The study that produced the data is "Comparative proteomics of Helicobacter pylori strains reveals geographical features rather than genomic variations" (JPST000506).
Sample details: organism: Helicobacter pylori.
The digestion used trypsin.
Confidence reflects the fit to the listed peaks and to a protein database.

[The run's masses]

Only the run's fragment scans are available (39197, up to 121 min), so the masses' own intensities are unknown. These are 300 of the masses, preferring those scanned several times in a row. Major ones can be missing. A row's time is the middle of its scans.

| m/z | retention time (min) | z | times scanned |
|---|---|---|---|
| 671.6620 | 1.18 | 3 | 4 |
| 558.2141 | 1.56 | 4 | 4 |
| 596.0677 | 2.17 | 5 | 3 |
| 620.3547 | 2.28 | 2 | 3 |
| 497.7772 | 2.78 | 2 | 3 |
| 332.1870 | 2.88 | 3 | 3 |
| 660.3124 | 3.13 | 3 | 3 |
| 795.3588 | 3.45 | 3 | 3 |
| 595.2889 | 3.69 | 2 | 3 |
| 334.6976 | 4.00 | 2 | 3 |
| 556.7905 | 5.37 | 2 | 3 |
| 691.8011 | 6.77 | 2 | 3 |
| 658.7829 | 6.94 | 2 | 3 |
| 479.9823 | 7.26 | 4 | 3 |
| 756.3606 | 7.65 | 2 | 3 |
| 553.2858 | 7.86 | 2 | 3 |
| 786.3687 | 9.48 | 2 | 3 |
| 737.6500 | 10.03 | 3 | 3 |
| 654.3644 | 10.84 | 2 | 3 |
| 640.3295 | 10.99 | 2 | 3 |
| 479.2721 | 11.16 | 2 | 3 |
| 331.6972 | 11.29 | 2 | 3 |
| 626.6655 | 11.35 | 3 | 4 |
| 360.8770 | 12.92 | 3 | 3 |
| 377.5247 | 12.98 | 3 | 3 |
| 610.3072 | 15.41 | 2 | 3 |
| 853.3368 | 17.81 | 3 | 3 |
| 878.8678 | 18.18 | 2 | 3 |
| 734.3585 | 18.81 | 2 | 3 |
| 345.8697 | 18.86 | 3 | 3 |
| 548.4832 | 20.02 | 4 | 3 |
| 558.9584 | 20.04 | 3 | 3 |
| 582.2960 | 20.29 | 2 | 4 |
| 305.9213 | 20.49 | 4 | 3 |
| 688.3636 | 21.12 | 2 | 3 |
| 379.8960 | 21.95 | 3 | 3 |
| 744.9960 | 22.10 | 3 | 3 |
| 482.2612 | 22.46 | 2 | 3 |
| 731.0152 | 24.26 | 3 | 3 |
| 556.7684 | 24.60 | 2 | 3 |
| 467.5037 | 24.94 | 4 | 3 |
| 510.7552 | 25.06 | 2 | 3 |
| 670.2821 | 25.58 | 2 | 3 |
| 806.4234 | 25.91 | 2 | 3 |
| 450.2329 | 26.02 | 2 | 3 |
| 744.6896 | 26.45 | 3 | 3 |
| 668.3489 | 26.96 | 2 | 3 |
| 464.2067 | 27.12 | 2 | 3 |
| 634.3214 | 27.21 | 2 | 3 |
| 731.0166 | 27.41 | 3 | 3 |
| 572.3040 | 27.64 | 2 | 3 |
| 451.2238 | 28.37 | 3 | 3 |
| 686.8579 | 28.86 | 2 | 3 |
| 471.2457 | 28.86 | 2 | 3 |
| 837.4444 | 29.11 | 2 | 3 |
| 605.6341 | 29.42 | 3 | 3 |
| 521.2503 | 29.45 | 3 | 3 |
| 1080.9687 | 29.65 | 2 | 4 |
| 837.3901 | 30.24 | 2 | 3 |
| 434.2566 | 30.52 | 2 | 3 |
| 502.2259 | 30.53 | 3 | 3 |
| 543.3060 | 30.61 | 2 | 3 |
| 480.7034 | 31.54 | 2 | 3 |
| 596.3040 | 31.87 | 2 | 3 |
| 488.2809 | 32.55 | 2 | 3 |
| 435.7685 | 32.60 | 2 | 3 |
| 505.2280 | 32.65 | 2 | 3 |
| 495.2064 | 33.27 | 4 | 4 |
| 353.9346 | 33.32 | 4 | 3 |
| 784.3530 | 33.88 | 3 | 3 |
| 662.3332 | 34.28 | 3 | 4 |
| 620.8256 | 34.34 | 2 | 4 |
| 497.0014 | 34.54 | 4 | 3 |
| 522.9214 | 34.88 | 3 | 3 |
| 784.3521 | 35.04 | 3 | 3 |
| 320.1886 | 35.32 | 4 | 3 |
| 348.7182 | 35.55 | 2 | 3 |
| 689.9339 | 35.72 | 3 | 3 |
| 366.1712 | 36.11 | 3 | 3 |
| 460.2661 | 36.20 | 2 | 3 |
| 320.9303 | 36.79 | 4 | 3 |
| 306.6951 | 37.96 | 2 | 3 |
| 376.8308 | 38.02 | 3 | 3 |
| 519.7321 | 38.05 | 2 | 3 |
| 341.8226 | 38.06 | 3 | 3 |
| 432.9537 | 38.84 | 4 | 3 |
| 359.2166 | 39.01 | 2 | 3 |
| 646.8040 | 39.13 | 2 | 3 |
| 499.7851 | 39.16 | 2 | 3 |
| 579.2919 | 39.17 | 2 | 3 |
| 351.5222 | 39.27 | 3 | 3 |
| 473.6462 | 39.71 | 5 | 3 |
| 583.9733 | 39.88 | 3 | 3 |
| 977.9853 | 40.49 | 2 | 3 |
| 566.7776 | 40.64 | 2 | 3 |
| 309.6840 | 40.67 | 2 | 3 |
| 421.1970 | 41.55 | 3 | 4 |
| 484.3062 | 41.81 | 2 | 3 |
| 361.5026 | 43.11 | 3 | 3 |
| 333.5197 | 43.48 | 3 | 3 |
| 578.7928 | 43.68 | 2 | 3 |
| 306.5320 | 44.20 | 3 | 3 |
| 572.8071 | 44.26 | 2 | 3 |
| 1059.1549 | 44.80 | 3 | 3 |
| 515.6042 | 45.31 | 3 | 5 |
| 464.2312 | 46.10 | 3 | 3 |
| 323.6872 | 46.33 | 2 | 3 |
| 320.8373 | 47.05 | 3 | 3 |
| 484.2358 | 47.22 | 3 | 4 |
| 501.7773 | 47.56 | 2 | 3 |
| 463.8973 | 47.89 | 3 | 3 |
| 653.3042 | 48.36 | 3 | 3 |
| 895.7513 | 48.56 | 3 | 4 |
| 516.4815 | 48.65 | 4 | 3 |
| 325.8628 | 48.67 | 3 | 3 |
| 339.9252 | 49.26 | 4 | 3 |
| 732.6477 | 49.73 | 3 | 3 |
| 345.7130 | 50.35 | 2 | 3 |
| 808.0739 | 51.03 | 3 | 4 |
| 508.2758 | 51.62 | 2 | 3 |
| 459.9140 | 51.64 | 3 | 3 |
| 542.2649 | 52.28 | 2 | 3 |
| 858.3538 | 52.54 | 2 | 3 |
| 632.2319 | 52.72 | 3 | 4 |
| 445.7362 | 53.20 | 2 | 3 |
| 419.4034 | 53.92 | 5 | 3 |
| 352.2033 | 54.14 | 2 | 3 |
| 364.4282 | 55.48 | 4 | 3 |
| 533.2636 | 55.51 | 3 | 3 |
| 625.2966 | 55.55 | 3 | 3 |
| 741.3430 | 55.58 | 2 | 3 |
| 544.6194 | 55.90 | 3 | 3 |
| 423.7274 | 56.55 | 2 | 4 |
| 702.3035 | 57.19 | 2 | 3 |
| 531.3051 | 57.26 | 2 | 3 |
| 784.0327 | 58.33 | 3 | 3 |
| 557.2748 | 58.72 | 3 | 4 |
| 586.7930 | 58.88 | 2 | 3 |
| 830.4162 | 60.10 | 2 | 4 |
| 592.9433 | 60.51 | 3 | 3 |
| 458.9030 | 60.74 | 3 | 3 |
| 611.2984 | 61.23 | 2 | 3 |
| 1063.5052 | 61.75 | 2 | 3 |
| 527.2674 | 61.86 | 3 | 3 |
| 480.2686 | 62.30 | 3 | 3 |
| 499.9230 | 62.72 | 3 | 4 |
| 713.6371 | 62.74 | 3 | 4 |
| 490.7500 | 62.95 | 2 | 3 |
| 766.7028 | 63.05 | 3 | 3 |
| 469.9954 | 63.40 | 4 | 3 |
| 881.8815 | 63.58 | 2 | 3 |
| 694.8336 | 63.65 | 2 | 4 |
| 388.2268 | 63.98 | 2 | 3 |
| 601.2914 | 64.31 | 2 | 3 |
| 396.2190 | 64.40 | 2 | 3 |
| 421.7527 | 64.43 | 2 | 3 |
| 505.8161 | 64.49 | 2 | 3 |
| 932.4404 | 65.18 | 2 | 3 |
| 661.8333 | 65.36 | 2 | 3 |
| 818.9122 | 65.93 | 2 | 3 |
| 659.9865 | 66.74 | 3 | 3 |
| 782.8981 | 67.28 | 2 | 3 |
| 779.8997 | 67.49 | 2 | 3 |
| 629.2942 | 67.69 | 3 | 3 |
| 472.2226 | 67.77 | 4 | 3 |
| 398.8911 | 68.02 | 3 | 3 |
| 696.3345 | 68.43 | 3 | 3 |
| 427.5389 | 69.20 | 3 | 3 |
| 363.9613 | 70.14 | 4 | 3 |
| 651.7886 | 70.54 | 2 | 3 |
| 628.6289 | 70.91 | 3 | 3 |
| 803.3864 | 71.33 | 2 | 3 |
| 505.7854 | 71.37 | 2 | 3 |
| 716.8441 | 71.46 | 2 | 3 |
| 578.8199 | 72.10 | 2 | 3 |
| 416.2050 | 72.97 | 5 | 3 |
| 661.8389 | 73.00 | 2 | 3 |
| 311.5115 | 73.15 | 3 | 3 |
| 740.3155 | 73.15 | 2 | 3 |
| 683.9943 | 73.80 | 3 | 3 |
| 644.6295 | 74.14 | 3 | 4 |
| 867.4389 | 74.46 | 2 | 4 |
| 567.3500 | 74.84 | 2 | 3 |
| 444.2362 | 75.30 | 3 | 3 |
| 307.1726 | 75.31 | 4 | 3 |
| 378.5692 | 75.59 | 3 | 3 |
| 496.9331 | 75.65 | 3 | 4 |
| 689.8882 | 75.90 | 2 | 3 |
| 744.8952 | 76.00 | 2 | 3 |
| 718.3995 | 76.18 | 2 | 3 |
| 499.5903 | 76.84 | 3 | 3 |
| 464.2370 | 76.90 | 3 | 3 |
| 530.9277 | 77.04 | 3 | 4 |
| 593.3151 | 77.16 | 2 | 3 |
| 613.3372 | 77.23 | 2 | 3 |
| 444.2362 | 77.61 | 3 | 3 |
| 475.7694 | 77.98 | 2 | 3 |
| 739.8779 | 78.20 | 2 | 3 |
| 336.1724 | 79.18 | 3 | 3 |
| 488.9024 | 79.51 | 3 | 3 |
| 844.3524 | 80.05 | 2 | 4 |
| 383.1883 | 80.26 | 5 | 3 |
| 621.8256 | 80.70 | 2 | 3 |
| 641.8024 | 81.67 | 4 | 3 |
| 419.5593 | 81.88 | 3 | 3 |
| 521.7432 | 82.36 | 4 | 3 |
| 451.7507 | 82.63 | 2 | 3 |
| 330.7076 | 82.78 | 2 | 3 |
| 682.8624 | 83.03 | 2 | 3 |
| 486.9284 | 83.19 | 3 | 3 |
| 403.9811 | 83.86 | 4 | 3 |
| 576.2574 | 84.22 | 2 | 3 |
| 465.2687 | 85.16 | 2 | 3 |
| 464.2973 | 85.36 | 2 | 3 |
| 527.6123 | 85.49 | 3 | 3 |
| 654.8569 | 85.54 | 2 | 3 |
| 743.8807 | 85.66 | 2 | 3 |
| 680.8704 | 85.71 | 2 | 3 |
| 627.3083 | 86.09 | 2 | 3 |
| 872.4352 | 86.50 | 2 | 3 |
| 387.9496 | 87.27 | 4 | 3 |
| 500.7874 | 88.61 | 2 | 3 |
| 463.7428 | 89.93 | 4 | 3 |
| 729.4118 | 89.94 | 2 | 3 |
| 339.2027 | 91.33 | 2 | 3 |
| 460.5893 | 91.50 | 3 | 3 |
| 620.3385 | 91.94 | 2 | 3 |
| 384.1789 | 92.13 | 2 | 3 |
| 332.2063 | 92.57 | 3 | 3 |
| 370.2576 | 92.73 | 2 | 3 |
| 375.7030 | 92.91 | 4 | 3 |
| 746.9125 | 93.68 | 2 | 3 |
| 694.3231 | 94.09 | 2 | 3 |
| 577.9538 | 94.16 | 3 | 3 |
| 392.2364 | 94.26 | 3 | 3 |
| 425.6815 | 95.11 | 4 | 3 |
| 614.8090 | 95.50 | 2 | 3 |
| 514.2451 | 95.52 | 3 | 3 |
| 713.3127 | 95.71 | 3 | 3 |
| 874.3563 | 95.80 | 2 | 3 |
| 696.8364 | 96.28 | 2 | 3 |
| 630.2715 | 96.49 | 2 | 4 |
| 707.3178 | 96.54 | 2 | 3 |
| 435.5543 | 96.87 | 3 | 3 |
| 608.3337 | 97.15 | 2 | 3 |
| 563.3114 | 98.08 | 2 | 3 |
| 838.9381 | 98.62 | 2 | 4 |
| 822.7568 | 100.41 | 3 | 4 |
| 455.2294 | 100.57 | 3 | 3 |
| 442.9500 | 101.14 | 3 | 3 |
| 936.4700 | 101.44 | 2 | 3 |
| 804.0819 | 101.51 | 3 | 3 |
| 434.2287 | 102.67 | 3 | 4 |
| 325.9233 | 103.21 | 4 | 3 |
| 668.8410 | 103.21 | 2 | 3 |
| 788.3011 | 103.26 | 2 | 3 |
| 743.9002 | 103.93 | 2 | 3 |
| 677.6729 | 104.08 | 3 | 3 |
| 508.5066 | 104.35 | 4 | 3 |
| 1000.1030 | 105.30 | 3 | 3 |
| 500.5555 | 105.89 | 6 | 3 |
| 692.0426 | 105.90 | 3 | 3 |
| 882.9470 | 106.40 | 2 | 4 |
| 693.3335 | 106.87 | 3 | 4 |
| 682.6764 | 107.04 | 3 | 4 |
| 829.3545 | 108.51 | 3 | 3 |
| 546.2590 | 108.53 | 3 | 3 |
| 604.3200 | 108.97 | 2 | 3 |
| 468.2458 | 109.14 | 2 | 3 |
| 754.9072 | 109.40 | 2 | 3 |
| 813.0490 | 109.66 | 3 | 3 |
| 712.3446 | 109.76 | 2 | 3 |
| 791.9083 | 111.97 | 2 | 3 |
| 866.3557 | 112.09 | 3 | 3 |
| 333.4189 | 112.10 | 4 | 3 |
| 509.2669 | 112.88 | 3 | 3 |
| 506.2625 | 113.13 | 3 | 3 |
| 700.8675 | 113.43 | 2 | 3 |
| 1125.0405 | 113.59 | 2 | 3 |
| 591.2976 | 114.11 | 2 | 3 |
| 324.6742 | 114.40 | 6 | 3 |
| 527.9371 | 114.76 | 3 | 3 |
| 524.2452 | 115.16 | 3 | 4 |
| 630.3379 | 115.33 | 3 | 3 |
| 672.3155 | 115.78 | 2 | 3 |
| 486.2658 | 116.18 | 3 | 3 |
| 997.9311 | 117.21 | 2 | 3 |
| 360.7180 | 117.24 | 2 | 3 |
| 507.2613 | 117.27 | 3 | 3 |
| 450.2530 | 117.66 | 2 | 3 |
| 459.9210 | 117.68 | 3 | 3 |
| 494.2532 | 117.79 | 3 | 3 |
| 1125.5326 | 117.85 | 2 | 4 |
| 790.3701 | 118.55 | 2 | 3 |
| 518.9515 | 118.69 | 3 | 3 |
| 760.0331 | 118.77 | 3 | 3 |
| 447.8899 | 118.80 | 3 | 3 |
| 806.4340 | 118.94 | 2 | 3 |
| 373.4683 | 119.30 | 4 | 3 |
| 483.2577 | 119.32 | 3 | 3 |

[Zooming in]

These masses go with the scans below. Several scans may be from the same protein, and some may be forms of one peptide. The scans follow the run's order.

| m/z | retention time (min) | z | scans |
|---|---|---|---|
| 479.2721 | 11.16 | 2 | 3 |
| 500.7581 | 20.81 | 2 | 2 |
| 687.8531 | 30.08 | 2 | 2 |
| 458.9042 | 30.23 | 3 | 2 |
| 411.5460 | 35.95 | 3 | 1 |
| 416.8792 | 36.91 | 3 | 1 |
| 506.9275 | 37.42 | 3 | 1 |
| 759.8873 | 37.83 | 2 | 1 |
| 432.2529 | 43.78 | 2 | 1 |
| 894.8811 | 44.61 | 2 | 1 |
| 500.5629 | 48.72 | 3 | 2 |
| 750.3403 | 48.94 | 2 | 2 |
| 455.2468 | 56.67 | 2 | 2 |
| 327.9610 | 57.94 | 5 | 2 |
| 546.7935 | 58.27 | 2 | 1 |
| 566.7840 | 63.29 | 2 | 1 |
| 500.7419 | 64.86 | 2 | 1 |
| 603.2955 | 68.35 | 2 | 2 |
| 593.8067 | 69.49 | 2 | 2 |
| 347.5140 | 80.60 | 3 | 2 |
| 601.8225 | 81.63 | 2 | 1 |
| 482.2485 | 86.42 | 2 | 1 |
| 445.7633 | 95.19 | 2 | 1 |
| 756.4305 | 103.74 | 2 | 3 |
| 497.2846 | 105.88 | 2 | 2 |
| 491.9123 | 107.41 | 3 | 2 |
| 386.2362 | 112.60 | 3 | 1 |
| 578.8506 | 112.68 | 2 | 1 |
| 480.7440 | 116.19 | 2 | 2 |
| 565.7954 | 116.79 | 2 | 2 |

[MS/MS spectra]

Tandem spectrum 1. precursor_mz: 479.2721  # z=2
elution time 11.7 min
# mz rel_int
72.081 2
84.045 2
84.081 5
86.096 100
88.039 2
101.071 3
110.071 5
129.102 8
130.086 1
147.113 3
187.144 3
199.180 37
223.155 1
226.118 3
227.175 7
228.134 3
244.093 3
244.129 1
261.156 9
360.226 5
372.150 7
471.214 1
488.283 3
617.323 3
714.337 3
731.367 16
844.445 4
Sequence: LLNEQVNK [high, 99%]
Peak identities: 147.113 y1+, 261.156 y2+, 360.226 y3+, 488.283 y4+, 617.323 y5+, 731.367 y6+, 844.445 y7+, 227.175 b2+, 129.102 y1-H2O+, 130.086 y1-NH3+, 244.129 y2-NH3+, 714.337 y6-NH3+, 199.180 a2+, 228.134 internal LN, 244.093 internal NE, 372.150 internal NEQ, 72.081 immonium V, 84.045 immonium E-H2O, 84.081 immonium K-NH3, 86.096 immonium L/I, 101.071 immonium Q

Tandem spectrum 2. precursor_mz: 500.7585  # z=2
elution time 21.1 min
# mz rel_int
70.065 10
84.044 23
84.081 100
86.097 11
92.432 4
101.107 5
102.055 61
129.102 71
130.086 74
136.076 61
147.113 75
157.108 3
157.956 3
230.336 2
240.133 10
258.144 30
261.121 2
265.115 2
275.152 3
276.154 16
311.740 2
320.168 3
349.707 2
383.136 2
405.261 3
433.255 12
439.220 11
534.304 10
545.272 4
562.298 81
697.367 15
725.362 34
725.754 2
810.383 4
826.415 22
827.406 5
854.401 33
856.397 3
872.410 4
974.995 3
Sequence: RYLEYEK [high, 99%]
Peak identities: 147.113 y1+, 276.154 y2+, 439.220 y3+, 320.168 b2+, 433.255 b3+, 562.298 b4+, 725.362 b5+, 854.401 b6+, 129.102 y1-H2O+, 130.086 y1-NH3+, 258.144 y2-H2O+, 545.272 b4-NH3+, 405.261 a3+, 534.304 a4+, 697.367 a5+, 84.044 immonium E-H2O, 84.081 immonium K-NH3, 86.097 immonium L/I, 101.107 immonium K, 102.055 immonium E, 136.076 immonium Y

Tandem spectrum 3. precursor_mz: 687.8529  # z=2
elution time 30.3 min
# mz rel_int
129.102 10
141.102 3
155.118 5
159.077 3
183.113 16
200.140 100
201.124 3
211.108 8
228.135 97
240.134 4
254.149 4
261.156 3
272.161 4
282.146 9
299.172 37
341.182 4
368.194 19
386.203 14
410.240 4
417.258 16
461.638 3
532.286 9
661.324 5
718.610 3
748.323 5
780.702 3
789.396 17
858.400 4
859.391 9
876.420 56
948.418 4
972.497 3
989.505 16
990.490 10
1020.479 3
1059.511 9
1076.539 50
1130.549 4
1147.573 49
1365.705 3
Sequence: NLASLSQEDRNK [high, 99%]
Peak identities: 261.156 y2+, 417.258 y3+, 532.286 y4+, 661.324 y5+, 876.420 y7+, 989.505 y8+, 1076.539 y9+, 1147.573 y10+, 228.135 b2+, 299.172 b3+, 386.203 b4+, 129.102 y1-H2O+, 859.391 y7-NH3+, 1059.511 y9-NH3+, 1130.549 y10-NH3+, 211.108 b2-NH3+, 282.146 b3-NH3+, 368.194 b4-H2O+, 200.140 a2+, 159.077 internal AS, 183.113 internal SL-H2O, 201.124 internal SL, 254.149 internal LAS-H2O, 272.161 internal LAS

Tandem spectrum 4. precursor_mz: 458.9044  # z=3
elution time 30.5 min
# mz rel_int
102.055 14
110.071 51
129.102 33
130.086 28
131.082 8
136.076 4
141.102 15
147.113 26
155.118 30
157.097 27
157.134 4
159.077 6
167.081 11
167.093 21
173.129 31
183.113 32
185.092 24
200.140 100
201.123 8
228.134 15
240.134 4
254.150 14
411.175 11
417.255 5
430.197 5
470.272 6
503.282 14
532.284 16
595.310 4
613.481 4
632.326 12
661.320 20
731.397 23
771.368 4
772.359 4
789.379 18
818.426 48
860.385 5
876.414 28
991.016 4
Same neutral mass as scan 3, at another charge and at about the same time. The peaks in common include scan 3's b2+, y3+, y4+, y5+ and y7+.
Sequence: NLASLSQEDRNK [high, 99%]
Peak identities: 147.113 y1+, 131.082 y2++, 417.255 y3+, 532.284 y4+, 661.320 y5+, 789.379 y6+, 876.414 y7+, 228.134 b2+, 129.102 y1-H2O+, 130.086 y1-NH3+, 771.368 y6-H2O+, 772.359 y6-NH3+, 430.197 y7-NH3++, 200.140 a2+, 102.055 immonium E

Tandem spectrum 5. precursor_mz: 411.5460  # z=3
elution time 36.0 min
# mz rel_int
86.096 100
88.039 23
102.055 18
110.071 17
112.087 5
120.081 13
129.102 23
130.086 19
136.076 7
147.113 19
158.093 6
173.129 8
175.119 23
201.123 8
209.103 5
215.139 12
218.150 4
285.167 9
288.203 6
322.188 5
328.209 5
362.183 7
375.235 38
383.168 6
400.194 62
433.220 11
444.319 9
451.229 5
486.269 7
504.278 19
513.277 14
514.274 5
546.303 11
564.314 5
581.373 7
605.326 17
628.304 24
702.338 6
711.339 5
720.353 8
Sequence: RQDLDTESLR [high, 99%]
Peak identities: 175.119 y1+, 288.203 y2+, 375.235 y3+, 504.278 y4+, 605.326 y5+, 720.353 y6+, 285.167 b2+, 400.194 b3+, 513.277 b4+, 628.304 b5+, 158.093 y1-NH3+, 486.269 y4-H2O+, 702.338 y6-H2O+, 383.168 b3-NH3+, 711.339 b6-H2O+, 173.129 internal SL-CO, 201.123 internal SL, 86.096 immonium L/I, 88.039 immonium D, 102.055 immonium E, 112.087 immonium R-NH3

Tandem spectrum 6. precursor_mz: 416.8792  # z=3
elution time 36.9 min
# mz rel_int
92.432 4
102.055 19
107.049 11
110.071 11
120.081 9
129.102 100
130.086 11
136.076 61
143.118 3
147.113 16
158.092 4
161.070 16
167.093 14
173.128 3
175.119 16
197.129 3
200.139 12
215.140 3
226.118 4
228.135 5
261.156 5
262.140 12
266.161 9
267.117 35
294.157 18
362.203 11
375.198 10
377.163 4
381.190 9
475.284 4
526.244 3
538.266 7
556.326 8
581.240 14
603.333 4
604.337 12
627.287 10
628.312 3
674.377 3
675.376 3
Sequence: H(cam)VSYTEITNK [very low, 35%]; or (cam)-HVSYTEITNK [very low, 35%]
Positional isomers that this scan does not fully resolve.
Peak identities, taking the likeliest candidate: 147.113 y1+, 261.156 y2+, 362.203 y3+, 475.284 y4+, 604.337 y5+, 294.157 b2+, 381.190 b3+, 129.102 y1-H2O+, 130.086 y1-NH3+, 526.244 b4-H2O+, 627.287 b5-H2O+, 167.093 a1+, 266.161 a2+, 102.055 immonium E, 110.071 immonium H, 136.076 immonium Y

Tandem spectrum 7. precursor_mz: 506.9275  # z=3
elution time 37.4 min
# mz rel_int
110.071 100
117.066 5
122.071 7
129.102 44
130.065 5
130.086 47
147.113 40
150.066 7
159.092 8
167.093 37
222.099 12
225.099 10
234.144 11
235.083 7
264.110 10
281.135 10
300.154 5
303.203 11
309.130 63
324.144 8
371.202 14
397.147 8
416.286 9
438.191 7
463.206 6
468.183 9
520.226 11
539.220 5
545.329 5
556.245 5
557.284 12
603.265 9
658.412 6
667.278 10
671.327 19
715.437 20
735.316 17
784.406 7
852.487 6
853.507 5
Sequence: GSDHAAQHGIELGVK [high, 99%]
Peak identities: 147.113 y1+, 303.203 y3+, 416.286 y4+, 545.329 y5+, 658.412 y6+, 715.437 y7+, 852.487 y8+, 397.147 b4+, 468.183 b5+, 539.220 b6+, 667.278 b7+, 129.102 y1-H2O+, 130.086 y1-NH3+, 117.066 a2+, 300.154 internal GIE, 110.071 immonium H

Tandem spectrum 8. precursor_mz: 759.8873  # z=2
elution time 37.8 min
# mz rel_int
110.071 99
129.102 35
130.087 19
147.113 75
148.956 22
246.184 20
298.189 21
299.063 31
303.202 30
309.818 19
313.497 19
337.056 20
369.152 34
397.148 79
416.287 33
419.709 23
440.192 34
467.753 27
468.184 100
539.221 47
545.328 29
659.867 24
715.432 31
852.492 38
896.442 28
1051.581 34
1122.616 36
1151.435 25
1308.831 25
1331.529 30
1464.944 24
Same neutral mass as scan 7, in a different charge state and at about the same time. Shared peaks include that scan's b5+, b6+, y1+, y3+, y4+, y5+, y7+ and y8+.
Sequence: GSDHAAQHGIELGVK [high, 99%]
Peak identities: 147.113 y1+, 246.184 y2+, 303.202 y3+, 416.287 y4+, 545.328 y5+, 715.432 y7+, 852.492 y8+, 1051.581 y10+, 1122.616 y11+, 397.148 b4+, 468.184 b5+, 539.221 b6+, 129.102 y1-H2O+, 130.087 y1-NH3+, 369.152 a4+, 110.071 immonium H

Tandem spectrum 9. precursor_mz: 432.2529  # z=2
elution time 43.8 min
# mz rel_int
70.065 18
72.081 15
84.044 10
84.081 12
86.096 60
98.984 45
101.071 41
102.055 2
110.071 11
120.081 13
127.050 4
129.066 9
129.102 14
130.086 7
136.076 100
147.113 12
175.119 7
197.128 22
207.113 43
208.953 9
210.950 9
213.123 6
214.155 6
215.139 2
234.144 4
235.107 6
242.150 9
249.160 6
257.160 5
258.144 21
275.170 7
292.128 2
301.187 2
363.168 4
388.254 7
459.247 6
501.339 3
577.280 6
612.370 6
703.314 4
Sequence: AYQIIQK [fairly high, 85%]; or AYQILQK [very low, 15%]
These differ only by I and L, which have the same mass.
Peak identities, taking the likeliest candidate: 147.113 y1+, 275.170 y2+, 388.254 y3+, 501.339 y4+, 235.107 b2+, 363.168 b3+, 129.102 y1-H2O+, 130.086 y1-NH3+, 257.160 y2-H2O+, 258.144 y2-NH3+, 612.370 y5-NH3+, 207.113 a2+, 214.155 internal QI-CO, 242.150 internal QI, 292.128 internal YQ, 84.044 immonium Q-NH3, 84.081 immonium K-NH3, 86.096 immonium L/I, 101.071 immonium Q, 136.076 immonium Y

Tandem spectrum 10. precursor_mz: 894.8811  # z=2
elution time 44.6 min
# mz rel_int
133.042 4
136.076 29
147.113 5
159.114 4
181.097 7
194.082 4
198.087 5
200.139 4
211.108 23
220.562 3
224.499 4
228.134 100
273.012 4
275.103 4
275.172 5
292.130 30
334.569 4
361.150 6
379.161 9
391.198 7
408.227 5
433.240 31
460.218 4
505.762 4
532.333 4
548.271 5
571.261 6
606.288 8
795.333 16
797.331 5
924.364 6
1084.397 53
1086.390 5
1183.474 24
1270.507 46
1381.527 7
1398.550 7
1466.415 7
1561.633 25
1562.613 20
Sequence: VQYQSVC(cam)ESC(cam)DGTGAK [high, 99%]
Peak identities: 147.113 y1+, 275.172 y3+, 433.240 y5+, 548.271 y6+, 795.333 y8+, 924.364 y9+, 1084.397 y10+, 1183.474 y11+, 1270.507 y12+, 1398.550 y13+, 1561.633 y14+, 228.134 b2+, 391.198 b3+, 606.288 b5+, 1381.527 y13-NH3+, 211.108 b2-NH3+, 200.139 a2+, 292.130 internal QY, 361.150 internal YQS-H2O, 379.161 internal YQS, 133.042 immonium C(cam), 136.076 immonium Y

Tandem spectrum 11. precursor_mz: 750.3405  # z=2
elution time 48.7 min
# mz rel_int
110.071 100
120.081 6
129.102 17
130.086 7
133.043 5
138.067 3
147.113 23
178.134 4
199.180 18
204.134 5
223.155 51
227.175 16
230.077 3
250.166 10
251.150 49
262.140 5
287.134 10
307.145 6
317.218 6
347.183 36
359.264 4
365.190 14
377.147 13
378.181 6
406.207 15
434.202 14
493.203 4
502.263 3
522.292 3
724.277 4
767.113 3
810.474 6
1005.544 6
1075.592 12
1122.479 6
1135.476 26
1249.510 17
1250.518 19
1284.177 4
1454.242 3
Sequence: HLNPSNIC(cam)ADAC(cam)K [high, 99%]
Peak identities: 147.113 y1+, 307.145 y2+, 378.181 y3+, 493.203 y4+, 724.277 y6+, 1135.476 y10+, 1249.510 y11+, 251.150 b2+, 365.190 b3+, 1122.479 b10+, 129.102 y1-H2O+, 130.086 y1-NH3+, 347.183 b3-H2O+, 223.155 a2+, 110.071 immonium H, 133.043 immonium C(cam), 1250.518 y11+ iso1

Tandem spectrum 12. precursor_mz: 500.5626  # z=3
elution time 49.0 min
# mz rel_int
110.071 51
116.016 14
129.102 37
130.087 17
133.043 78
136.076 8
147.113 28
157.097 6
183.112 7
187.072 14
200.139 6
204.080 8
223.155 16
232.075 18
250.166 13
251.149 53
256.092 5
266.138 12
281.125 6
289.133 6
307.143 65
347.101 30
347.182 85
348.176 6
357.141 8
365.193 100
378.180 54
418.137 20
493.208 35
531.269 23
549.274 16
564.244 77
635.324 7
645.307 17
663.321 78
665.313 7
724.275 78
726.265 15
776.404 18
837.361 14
The same neutral mass as scan 11, in a different charge state and at about the same time. The peaks in common include that scan's b2+, b3+, y1+, y2+, y3+, y4+ and y6+.
Sequence: HLNPSNIC(cam)ADAC(cam)K [high, 99%]
Peak identities: 147.113 y1+, 307.143 y2+, 378.180 y3+, 493.208 y4+, 564.244 y5+, 724.275 y6+, 837.361 y7+, 251.149 b2+, 365.193 b3+, 549.274 b5+, 663.321 b6+, 776.404 b7+, 129.102 y1-H2O+, 130.087 y1-NH3+, 289.133 y2-H2O+, 347.182 b3-H2O+, 531.269 b5-H2O+, 266.138 b5-H2O++, 645.307 b6-H2O+, 223.155 a2+, 635.324 a6+, 187.072 internal AD, 204.080 internal C(cam)A-CO, 232.075 internal C(cam)A, 347.101 internal C(cam)AD, 418.137 internal C(cam)ADA, 110.071 immonium H, 133.043 immonium C(cam)

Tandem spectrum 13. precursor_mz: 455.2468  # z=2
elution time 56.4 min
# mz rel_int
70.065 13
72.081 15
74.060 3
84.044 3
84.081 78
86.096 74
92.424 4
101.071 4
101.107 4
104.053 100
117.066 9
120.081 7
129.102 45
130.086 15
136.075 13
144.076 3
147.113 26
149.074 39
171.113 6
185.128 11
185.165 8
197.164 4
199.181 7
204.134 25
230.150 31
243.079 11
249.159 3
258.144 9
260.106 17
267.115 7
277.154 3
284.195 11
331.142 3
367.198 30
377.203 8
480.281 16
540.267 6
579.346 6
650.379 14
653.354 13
Sequence: MQAVIYGK [high, 99%]
Peak identities: 147.113 y1+, 204.134 y2+, 367.198 y3+, 480.281 y4+, 579.346 y5+, 650.379 y6+, 260.106 b2+, 331.142 b3+, 129.102 y1-H2O+, 130.086 y1-NH3+, 243.079 b2-NH3+, 171.113 internal AV, 249.159 internal IY-CO, 277.154 internal IY, 284.195 internal AVI, 72.081 immonium V, 84.044 immonium Q-NH3, 84.081 immonium K-NH3, 86.096 immonium L/I, 101.071 immonium Q, 101.107 immonium K, 104.053 immonium M, 136.075 immonium Y

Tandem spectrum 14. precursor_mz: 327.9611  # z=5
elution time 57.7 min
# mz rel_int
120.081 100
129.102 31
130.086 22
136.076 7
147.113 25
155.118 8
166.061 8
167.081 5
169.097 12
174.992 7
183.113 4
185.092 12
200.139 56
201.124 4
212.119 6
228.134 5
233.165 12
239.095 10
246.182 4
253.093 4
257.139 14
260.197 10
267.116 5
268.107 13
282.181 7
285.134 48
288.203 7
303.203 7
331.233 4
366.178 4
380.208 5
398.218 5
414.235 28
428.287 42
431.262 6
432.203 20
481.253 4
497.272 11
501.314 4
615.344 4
Sequence: IDHLYEDLHSEHK [low, 45%]
Peak identities: 147.113 y1+, 366.178 b3+, 129.102 y1-H2O+, 130.086 y1-NH3+, 201.124 a2+, 136.076 immonium Y

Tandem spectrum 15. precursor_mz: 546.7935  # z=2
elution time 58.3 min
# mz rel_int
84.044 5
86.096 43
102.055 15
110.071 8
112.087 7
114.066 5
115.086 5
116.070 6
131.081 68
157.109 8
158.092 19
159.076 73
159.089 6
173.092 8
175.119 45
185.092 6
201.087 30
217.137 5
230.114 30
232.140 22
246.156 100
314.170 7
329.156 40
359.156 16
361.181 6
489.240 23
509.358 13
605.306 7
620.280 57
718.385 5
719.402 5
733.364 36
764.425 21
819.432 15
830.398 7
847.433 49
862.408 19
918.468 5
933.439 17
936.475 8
Sequence: RGDLYLEAR [high, 99%]
Peak identities: 175.119 y1+, 246.156 y2+, 764.425 y6+, 936.475 y8+, 329.156 b3+, 605.306 b5+, 718.385 b6+, 847.433 b7+, 918.468 b8+, 157.109 y1-H2O+, 158.092 y1-NH3+, 830.398 b7-NH3+, 819.432 a7+, 173.092 internal EA-CO, 201.087 internal EA, 314.170 internal LEA, 84.044 immonium E-H2O, 86.096 immonium L/I, 102.055 immonium E, 112.087 immonium R-NH3
Probable second peptide in the scan: SAAELMQEGR/2 at m/z 546.26, with 159.076 b2+, 230.114 b3+, 232.140 y2+, 359.156 b4+, 361.181 y3+, 489.240 y4+, 620.280 y5+, 733.364 y6+, 862.408 y7+, 933.439 y8+

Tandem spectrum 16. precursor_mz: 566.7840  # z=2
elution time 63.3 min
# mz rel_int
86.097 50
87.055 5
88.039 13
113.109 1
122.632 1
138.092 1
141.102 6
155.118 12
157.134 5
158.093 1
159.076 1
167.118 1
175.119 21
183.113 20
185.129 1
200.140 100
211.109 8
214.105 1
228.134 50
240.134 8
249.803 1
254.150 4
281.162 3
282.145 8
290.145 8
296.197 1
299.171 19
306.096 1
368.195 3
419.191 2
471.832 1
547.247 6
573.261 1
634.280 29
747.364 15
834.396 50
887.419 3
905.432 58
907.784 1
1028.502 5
Against scan 3, this peptide measures about 242.14 Da lighter. The peaks in common include that scan's b2+ and b3+. Moved by the same mass: scan 3's y3+ to 175.119 (y1+ here), y4+ to 290.145 (y2+ here), y5+ to 419.191 (y3+ here), y7+ to 634.280 (y5+ here), y8+ to 747.364 (y6+ here).
Sequence: NLASLSQEDR [high, 99%]
Peak identities: 175.119 y1+, 290.145 y2+, 419.191 y3+, 547.247 y4+, 634.280 y5+, 747.364 y6+, 834.396 y7+, 905.432 y8+, 228.134 b2+, 299.171 b3+, 158.093 y1-NH3+, 887.419 y8-H2O+, 211.109 b2-NH3+, 281.162 b3-H2O+, 282.145 b3-NH3+, 368.195 b4-H2O+, 87.055 a1+, 200.140 a2+, 157.134 internal LA-CO, 159.076 internal AS, 185.129 internal LA, 86.097 immonium L/I, 88.039 immonium D

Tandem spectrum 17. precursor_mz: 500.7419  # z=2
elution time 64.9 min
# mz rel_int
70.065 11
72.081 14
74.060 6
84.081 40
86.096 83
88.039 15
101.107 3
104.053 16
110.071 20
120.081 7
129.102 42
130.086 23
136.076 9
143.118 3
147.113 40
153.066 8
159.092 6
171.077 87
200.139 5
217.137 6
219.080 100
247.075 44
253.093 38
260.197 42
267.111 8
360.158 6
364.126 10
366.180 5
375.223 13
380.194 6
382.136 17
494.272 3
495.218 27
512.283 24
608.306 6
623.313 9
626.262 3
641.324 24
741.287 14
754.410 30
Sequence: DMLEHDLK [high, 99%]
Peak identities: 147.113 y1+, 260.197 y2+, 375.223 y3+, 512.283 y4+, 641.324 y5+, 754.410 y6+, 247.075 b2+, 360.158 b3+, 626.262 b5+, 741.287 b6+, 129.102 y1-H2O+, 130.086 y1-NH3+, 494.272 y4-H2O+, 623.313 y5-H2O+, 88.039 a1+, 219.080 a2+, 253.093 internal HD, 267.111 internal EH, 364.126 internal EHD-H2O, 366.180 internal HDL, 380.194 internal LEH, 382.136 internal EHD, 495.218 internal LEHD, 84.081 immonium K-NH3, 86.096 immonium L/I, 101.107 immonium K, 104.053 immonium M, 110.071 immonium H

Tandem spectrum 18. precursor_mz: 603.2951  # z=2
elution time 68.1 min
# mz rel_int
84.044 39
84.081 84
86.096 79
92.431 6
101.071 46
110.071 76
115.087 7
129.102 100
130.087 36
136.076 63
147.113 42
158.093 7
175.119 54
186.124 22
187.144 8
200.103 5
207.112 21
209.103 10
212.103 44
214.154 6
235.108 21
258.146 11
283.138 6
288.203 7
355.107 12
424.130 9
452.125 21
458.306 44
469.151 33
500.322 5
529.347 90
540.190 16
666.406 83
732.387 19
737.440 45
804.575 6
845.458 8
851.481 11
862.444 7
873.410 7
Sequence: C(cam)N(-nh3)PNAHAGIIR [low, 55%]; or C(cam)NPN(-nh3)AHAGIIR [very low, 15%]
Positional isomers that this scan does not fully resolve.
Peak identities, taking the likeliest candidate: 175.119 y1+, 288.203 y2+, 458.306 y4+, 529.347 y5+, 666.406 y6+, 737.440 y7+, 851.481 y8+, 355.107 b3+, 469.151 b4+, 540.190 b5+, 158.093 y1-NH3+, 452.125 b4-NH3+, 209.103 internal AH, 212.103 internal PN, 283.138 internal PNA, 86.096 immonium L/I, 110.071 immonium H

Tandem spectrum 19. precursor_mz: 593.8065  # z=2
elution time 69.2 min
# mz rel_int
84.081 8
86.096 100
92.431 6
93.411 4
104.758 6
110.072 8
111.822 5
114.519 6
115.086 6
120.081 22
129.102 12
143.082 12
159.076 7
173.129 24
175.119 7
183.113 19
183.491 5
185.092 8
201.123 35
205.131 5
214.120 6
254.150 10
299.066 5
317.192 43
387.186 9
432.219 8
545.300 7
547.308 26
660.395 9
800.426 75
Sequence: LSADPSAIN(deam)AAR [high, 99%]
Peak identities: 175.119 y1+, 317.192 y3+, 432.219 y4+, 545.300 y5+, 800.426 y8+, 201.123 b2+, 387.186 b4+, 183.113 b2-H2O+, 254.150 b3-H2O+, 173.129 a2+, 115.086 internal AA-CO, 143.082 internal AA, 159.076 internal SA, 185.092 internal PS, 86.096 immonium L/I

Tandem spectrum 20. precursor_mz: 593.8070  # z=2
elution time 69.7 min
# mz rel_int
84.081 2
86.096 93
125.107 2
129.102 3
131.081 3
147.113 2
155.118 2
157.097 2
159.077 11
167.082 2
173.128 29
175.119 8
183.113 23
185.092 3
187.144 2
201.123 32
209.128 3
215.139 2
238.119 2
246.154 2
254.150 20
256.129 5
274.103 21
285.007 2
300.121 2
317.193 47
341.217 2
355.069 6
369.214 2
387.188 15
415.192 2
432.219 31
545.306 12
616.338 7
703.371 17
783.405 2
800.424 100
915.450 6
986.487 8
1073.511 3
Same precursor as scan 19. The peaks in common include scan 19's b2+, b4+, y1+, y3+, y4+, y5+ and y8+.
Sequence: LSADPSAIN(deam)AAR [high, 99%]
Peak identities: 175.119 y1+, 246.154 y2+, 317.193 y3+, 432.219 y4+, 545.306 y5+, 616.338 y6+, 703.371 y7+, 800.424 y8+, 915.450 y9+, 986.487 y10+, 1073.511 y11+, 201.123 b2+, 387.188 b4+, 415.192 y4-NH3+, 783.405 y8-NH3+, 183.113 b2-H2O+, 254.150 b3-H2O+, 173.128 a2+, 131.081 internal SA-CO, 157.097 internal PS-CO, 159.077 internal SA, 167.082 internal PS-H2O, 185.092 internal PS, 238.119 internal PSA-H2O, 256.129 internal PSA, 274.103 internal SAD, 369.214 internal PSAI, 86.096 immonium L/I

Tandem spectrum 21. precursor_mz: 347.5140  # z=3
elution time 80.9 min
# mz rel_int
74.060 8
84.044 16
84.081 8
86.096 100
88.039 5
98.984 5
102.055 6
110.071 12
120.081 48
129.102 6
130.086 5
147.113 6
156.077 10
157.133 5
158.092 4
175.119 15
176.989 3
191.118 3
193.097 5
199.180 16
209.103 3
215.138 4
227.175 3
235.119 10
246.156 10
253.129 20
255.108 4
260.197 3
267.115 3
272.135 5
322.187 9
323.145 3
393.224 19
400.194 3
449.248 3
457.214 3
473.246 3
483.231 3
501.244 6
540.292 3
Sequence: DRQTFAFR [high, 99%]
Peak identities: 175.119 y1+, 322.187 y2+, 393.224 y3+, 540.292 y4+, 272.135 b2+, 400.194 b3+, 501.244 b4+, 158.092 y1-NH3+, 255.108 b2-NH3+, 483.231 b4-H2O+, 88.039 a1+, 473.246 a4+, 74.060 immonium T, 84.044 immonium Q-NH3, 120.081 immonium F

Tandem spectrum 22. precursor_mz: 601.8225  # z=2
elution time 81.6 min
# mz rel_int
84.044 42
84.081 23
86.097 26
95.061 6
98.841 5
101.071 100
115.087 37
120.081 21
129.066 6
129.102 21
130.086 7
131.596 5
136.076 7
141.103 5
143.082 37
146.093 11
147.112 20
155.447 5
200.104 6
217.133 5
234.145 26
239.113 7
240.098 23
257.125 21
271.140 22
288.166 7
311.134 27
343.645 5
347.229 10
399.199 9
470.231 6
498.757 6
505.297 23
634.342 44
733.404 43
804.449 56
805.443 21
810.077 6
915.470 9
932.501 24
Sequence: AAQQAVESALSK [high, 99%]
Peak identities: 147.112 y1+, 234.145 y2+, 347.229 y3+, 505.297 y5+, 634.342 y6+, 733.404 y7+, 804.449 y8+, 932.501 y9+, 143.082 b2+, 271.140 b3+, 399.199 b4+, 470.231 b5+, 129.102 y1-H2O+, 130.086 y1-NH3+, 915.470 y9-NH3+, 115.087 a2+, 200.104 internal AQ, 257.125 internal QQ, 84.044 immonium E-H2O, 84.081 immonium K-NH3, 86.097 immonium L/I, 101.071 immonium Q

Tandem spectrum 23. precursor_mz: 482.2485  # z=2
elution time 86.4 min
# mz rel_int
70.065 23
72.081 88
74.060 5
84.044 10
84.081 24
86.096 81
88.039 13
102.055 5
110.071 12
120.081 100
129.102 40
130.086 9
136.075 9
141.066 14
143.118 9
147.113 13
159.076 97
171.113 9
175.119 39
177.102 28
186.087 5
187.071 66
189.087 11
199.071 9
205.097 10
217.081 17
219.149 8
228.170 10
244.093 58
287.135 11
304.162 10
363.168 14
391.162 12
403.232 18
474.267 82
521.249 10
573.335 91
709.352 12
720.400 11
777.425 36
Sequence: DAGFVAVER [high, 99%]
Peak identities: 175.119 y1+, 304.162 y2+, 403.232 y3+, 474.267 y4+, 573.335 y5+, 720.400 y6+, 777.425 y7+, 187.071 b2+, 244.093 b3+, 391.162 b4+, 287.135 y2-NH3+, 88.039 a1+, 159.076 a2+, 363.168 a4+, 143.118 internal VA-CO, 171.113 internal VA, 177.102 internal GF-CO, 205.097 internal GF, 72.081 immonium V, 84.044 immonium E-H2O, 102.055 immonium E, 120.081 immonium F

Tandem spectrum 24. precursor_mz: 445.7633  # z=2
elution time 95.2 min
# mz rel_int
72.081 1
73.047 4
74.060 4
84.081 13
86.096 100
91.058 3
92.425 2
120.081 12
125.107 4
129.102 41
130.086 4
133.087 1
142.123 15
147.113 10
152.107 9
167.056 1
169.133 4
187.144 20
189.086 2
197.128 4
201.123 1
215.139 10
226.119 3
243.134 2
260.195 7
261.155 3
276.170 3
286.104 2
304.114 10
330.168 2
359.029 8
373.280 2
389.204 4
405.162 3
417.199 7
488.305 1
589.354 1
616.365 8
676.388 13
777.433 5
Sequence: LTSTDILK [high, 99%]
Peak identities: 147.113 y1+, 260.195 y2+, 373.280 y3+, 488.305 y4+, 589.354 y5+, 676.388 y6+, 777.433 y7+, 215.139 b2+, 129.102 y1-H2O+, 130.086 y1-NH3+, 197.128 b2-H2O+, 187.144 a2+, 189.086 internal TS, 286.104 internal STD-H2O, 304.114 internal STD, 330.168 internal TDI, 405.162 internal TSTD, 417.199 internal STDI, 74.060 immonium T, 84.081 immonium K-NH3, 86.096 immonium L/I

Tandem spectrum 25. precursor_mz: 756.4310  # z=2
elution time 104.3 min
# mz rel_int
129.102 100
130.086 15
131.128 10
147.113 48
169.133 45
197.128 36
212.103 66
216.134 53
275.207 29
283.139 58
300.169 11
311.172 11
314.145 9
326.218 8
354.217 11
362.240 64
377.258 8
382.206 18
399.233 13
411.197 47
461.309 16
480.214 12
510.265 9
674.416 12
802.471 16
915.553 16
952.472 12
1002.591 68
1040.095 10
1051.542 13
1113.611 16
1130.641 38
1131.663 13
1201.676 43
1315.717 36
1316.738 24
Sequence: VPNAQSLQNVVSKK [high, 99%]
Peak identities: 147.113 y1+, 275.207 y2+, 362.240 y3+, 461.309 y4+, 674.416 y6+, 802.471 y7+, 915.553 y8+, 1002.591 y9+, 1130.641 y10+, 1201.676 y11+, 1315.717 y12+, 197.128 b2+, 311.172 b3+, 382.206 b4+, 510.265 b5+, 952.472 b9+, 1051.542 b10+, 129.102 y1-H2O+, 130.086 y1-NH3+, 1113.611 y10-NH3+, 169.133 a2+, 212.103 internal PN, 216.134 internal SK, 283.139 internal PNA, 314.145 internal NAQ, 411.197 internal PNAQ

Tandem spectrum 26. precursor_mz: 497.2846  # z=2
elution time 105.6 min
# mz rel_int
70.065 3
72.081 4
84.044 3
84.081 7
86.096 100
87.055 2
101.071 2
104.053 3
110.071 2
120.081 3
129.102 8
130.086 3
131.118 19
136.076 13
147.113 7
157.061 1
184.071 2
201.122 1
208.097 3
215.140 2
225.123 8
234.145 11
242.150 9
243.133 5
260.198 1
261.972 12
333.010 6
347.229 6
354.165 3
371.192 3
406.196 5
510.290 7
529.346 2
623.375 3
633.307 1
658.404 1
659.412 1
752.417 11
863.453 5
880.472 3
Sequence: LQEIYLSK [high, 99%]
Peak identities: 147.113 y1+, 234.145 y2+, 347.229 y3+, 510.290 y4+, 623.375 y5+, 752.417 y6+, 880.472 y7+, 242.150 b2+, 371.192 b3+, 129.102 y1-H2O+, 130.086 y1-NH3+, 863.453 y7-NH3+, 225.123 b2-NH3+, 354.165 b3-NH3+, 201.122 internal LS, 215.140 internal EI-CO, 243.133 internal EI, 406.196 internal EIY, 84.044 immonium E-H2O, 84.081 immonium K-NH3, 86.096 immonium L/I, 101.071 immonium Q, 136.076 immonium Y

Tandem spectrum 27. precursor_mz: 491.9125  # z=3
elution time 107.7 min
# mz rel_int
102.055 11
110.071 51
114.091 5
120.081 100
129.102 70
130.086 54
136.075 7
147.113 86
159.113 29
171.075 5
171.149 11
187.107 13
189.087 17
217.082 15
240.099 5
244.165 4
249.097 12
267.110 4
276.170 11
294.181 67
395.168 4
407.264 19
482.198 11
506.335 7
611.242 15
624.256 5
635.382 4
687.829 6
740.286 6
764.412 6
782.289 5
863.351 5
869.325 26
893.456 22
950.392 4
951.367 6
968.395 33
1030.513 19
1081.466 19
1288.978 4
Sequence: VSEQHEEEVLFK [high, 99%]
Peak identities: 147.113 y1+, 294.181 y2+, 407.264 y3+, 506.335 y4+, 635.382 y5+, 764.412 y6+, 893.456 y7+, 1030.513 y8+, 687.829 y11++, 187.107 b2+, 968.395 b8+, 129.102 y1-H2O+, 130.086 y1-NH3+, 276.170 y2-H2O+, 950.392 b8-H2O+, 951.367 b8-NH3+, 159.113 a2+, 189.087 internal SE-CO, 217.082 internal SE, 249.097 internal HE-H2O, 267.110 internal HE, 395.168 internal EQH, 482.198 internal SEQH, 102.055 immonium E, 110.071 immonium H, 120.081 immonium F

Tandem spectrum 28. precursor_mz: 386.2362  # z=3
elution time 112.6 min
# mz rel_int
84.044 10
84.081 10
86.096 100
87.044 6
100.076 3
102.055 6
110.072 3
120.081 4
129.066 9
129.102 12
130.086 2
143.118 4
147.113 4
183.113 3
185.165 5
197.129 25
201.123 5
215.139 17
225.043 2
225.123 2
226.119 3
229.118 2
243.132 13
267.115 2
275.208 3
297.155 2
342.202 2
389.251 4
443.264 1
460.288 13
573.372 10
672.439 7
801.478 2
Sequence: EILEVIANKK [high, 99%]
Peak identities: 147.113 y1+, 275.208 y2+, 389.251 y3+, 460.288 y4+, 573.372 y5+, 672.439 y6+, 801.478 y7+, 243.132 b2+, 129.102 y1-H2O+, 130.086 y1-NH3+, 443.264 y4-NH3+, 225.123 b2-H2O+, 102.055 a1+, 215.139 a2+, 201.123 internal EV-CO, 229.118 internal EV, 342.202 internal LEV, 84.044 immonium E-H2O, 84.081 immonium K-NH3, 86.096 immonium L/I

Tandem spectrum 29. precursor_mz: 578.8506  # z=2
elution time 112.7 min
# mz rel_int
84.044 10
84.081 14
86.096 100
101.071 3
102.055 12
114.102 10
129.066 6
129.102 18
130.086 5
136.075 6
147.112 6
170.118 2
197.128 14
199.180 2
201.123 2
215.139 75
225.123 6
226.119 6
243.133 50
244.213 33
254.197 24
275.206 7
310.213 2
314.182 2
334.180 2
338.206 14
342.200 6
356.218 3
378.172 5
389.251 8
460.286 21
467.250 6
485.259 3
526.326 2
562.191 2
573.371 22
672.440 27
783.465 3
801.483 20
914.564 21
The same neutral mass as scan 28, at another charge and at about the same time. Recurring here: that scan's b2+, y1+, y2+, y3+, y4+, y5+, y6+ and y7+.
Sequence: EILEVIANKK [high, 99%]
Peak identities: 147.112 y1+, 275.206 y2+, 389.251 y3+, 460.286 y4+, 573.371 y5+, 672.440 y6+, 801.483 y7+, 914.564 y8+, 243.133 b2+, 356.218 b3+, 485.259 b4+, 129.102 y1-H2O+, 130.086 y1-NH3+, 783.465 y7-H2O+, 225.123 b2-H2O+, 338.206 b3-H2O+, 467.250 b4-H2O+, 102.055 a1+, 215.139 a2+, 314.182 internal ANK, 342.200 internal LEV, 84.044 immonium E-H2O, 84.081 immonium K-NH3, 86.096 immonium L/I

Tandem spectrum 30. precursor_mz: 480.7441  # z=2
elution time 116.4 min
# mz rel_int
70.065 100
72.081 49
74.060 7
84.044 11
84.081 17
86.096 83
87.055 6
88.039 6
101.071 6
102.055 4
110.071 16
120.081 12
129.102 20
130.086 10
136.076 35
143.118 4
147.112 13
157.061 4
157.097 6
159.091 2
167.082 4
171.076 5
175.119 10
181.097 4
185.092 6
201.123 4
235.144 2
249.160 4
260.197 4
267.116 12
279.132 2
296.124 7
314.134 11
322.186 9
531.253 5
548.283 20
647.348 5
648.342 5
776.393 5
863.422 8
Sequence: PSEVPEFR [high, 99%]
Peak identities: 175.119 y1+, 322.186 y2+, 548.283 y4+, 647.348 y5+, 776.393 y6+, 863.422 y7+, 185.092 b2+, 314.134 b3+, 531.253 y4-NH3+, 167.082 b2-H2O+, 296.124 b3-H2O+, 157.097 a2+, 70.065 immonium P, 72.081 immonium V, 84.044 immonium E-H2O, 102.055 immonium E, 120.081 immonium F

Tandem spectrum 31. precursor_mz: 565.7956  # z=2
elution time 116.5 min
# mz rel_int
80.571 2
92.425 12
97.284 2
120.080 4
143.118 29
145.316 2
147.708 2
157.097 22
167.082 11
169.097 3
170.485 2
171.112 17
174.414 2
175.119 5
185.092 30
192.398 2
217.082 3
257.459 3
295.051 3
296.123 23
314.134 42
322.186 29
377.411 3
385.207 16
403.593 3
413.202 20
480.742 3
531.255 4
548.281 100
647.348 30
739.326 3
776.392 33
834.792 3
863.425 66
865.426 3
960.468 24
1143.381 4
Against scan 30, this peptide measures about 170.10 Da heavier. The peaks in common include that scan's y1+, y2+, y4+, y5+, y6+ and y7+.
Sequence: VAPSEVPEFR [high, 99%]
Peak identities: 175.119 y1+, 322.186 y2+, 548.281 y4+, 647.348 y5+, 776.392 y6+, 863.425 y7+, 960.468 y8+, 480.742 y8++, 171.112 b2+, 531.255 y4-NH3+, 143.118 a2+, 157.097 internal PS-CO, 167.082 internal PS-H2O, 169.097 internal AP, 185.092 internal PS, 217.082 internal SE, 296.123 internal PSE-H2O, 314.134 internal PSE, 413.202 internal PSEV, 120.080 immonium F

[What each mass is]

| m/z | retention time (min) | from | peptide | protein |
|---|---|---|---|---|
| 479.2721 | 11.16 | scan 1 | LLNEQVNK | ftnA |
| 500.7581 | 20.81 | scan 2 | RYLEYEK | nrdA |
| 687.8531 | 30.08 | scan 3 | NLASLSQEDRNK | DUF1104 domain-containing protein (A0A7K1P2U7) |
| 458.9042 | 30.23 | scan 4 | NLASLSQEDRNK | DUF1104 domain-containing protein (A0A7K1P2U7) |
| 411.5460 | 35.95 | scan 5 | RQDLDTESLR | hemC |
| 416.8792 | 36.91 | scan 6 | H(cam)VSYTEITNK (only a guess) | a variant or close relative of babB, if the peptide is right |
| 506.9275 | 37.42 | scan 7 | GSDHAAQHGIELGVK | babB |
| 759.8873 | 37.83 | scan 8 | GSDHAAQHGIELGVK | babB |
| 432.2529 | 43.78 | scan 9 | AYQIIQK | a variant or close relative of babB |
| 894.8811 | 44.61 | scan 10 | VQYQSVC(cam)ESC(cam)DGTGAK | dnaJ |
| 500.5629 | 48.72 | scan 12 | HLNPSNIC(cam)ADAC(cam)K | Aminodeoxyfutalosine synthase (A0AAD1G3H0) |
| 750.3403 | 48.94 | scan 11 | HLNPSNIC(cam)ADAC(cam)K | Aminodeoxyfutalosine synthase (A0AAD1G3H0) |
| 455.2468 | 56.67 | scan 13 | MQAVIYGK | 23S rRNA (Guanosine(2251)-2'-O)-methyltransferase RlmB (A0AB73QH86) |
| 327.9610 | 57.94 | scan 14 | IDHLYEDLHSEHK (only a guess) | gmd, if the peptide is right |
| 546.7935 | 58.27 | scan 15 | RGDLYLEAR | dnaJ |
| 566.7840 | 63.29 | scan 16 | NLASLSQEDR | DUF1104 domain-containing protein (A0A7K1P2U7) |
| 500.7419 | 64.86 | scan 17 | DMLEHDLK | gmd |
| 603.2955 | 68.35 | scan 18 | C(cam)N(-nh3)PNAHAGIIR (uncertain) | nrdA, if the peptide is right |
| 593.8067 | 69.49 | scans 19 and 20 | LSADPSAIN(deam)AAR | babB |
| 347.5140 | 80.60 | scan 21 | DRQTFAFR | dnaJ |
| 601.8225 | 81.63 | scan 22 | AAQQAVESALSK | rpsK |
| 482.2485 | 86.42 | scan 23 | DAGFVAVER | Aminodeoxyfutalosine synthase (A0AAD1G3H0) |
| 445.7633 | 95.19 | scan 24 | LTSTDILK | nrdA |
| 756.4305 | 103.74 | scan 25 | VPNAQSLQNVVSKK | a variant or close relative of babB |
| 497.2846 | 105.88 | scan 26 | LQEIYLSK | 23S rRNA (Guanosine(2251)-2'-O)-methyltransferase RlmB (A0AB73QH86) |
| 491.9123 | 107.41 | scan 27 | VSEQHEEEVLFK | ftnA |
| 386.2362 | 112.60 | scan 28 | EILEVIANKK | DUF1104 domain-containing protein (A0A7K1P2U7) |
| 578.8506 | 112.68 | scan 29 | EILEVIANKK | DUF1104 domain-containing protein (A0A7K1P2U7) |
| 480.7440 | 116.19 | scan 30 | PSEVPEFR | DUF1104 domain-containing protein (A0A7K1P2U7) |
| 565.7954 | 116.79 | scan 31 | VAPSEVPEFR | DUF1104 domain-containing protein (A0A7K1P2U7) |

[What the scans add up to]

- Scans 1 and 27: 2 peptides of Bacterial non-heme ferritin (ftnA, P52093). These scans cover residues 9-16 and 124-135 of its 167 residues.
- Scans 2 and 24: 2 peptides of Ribonucleoside-diphosphate reductase subunit alpha (nrdA, Q9ZLF9). These scans cover residues 366-372 and 471-478 of its 788 residues. Scan 18 may belong here too.
- Scans 3, 4, 16, 28, 29, 30 and 31: 5 peptides of DUF1104 domain-containing protein (F7218_07565, A0A7K1P2U7). These scans cover residues 39-48, 77-88 and 92-101 of its 143 residues.
- Scans 7, 8, 9, 19, 20 and 25: 4 peptides of Adhesin-binding fucosylated histo-blood group antigen (babB, Q7WV77) or of its close relatives. Scan 6 may belong here too.
- Scans 10, 15 and 21: 3 peptides of Chaperone protein DnaJ (dnaJ, A0A1Q2PQG5). These scans cover residues 137-152, 238-246 and 297-304 of its 369 residues.
- Scans 11, 12 and 23: 2 peptides of Aminodeoxyfutalosine synthase (mqnE_1, A0AAD1G3H0). These scans cover residues 66-78 and 356-364 of its 374 residues.
- Scans 13 and 26: 2 peptides of 23S rRNA (Guanosine(2251)-2'-O)-methyltransferase RlmB (BB451_05095, A0AB73QH86). These scans cover residues 1-8 and 22-29 of its 227 residues.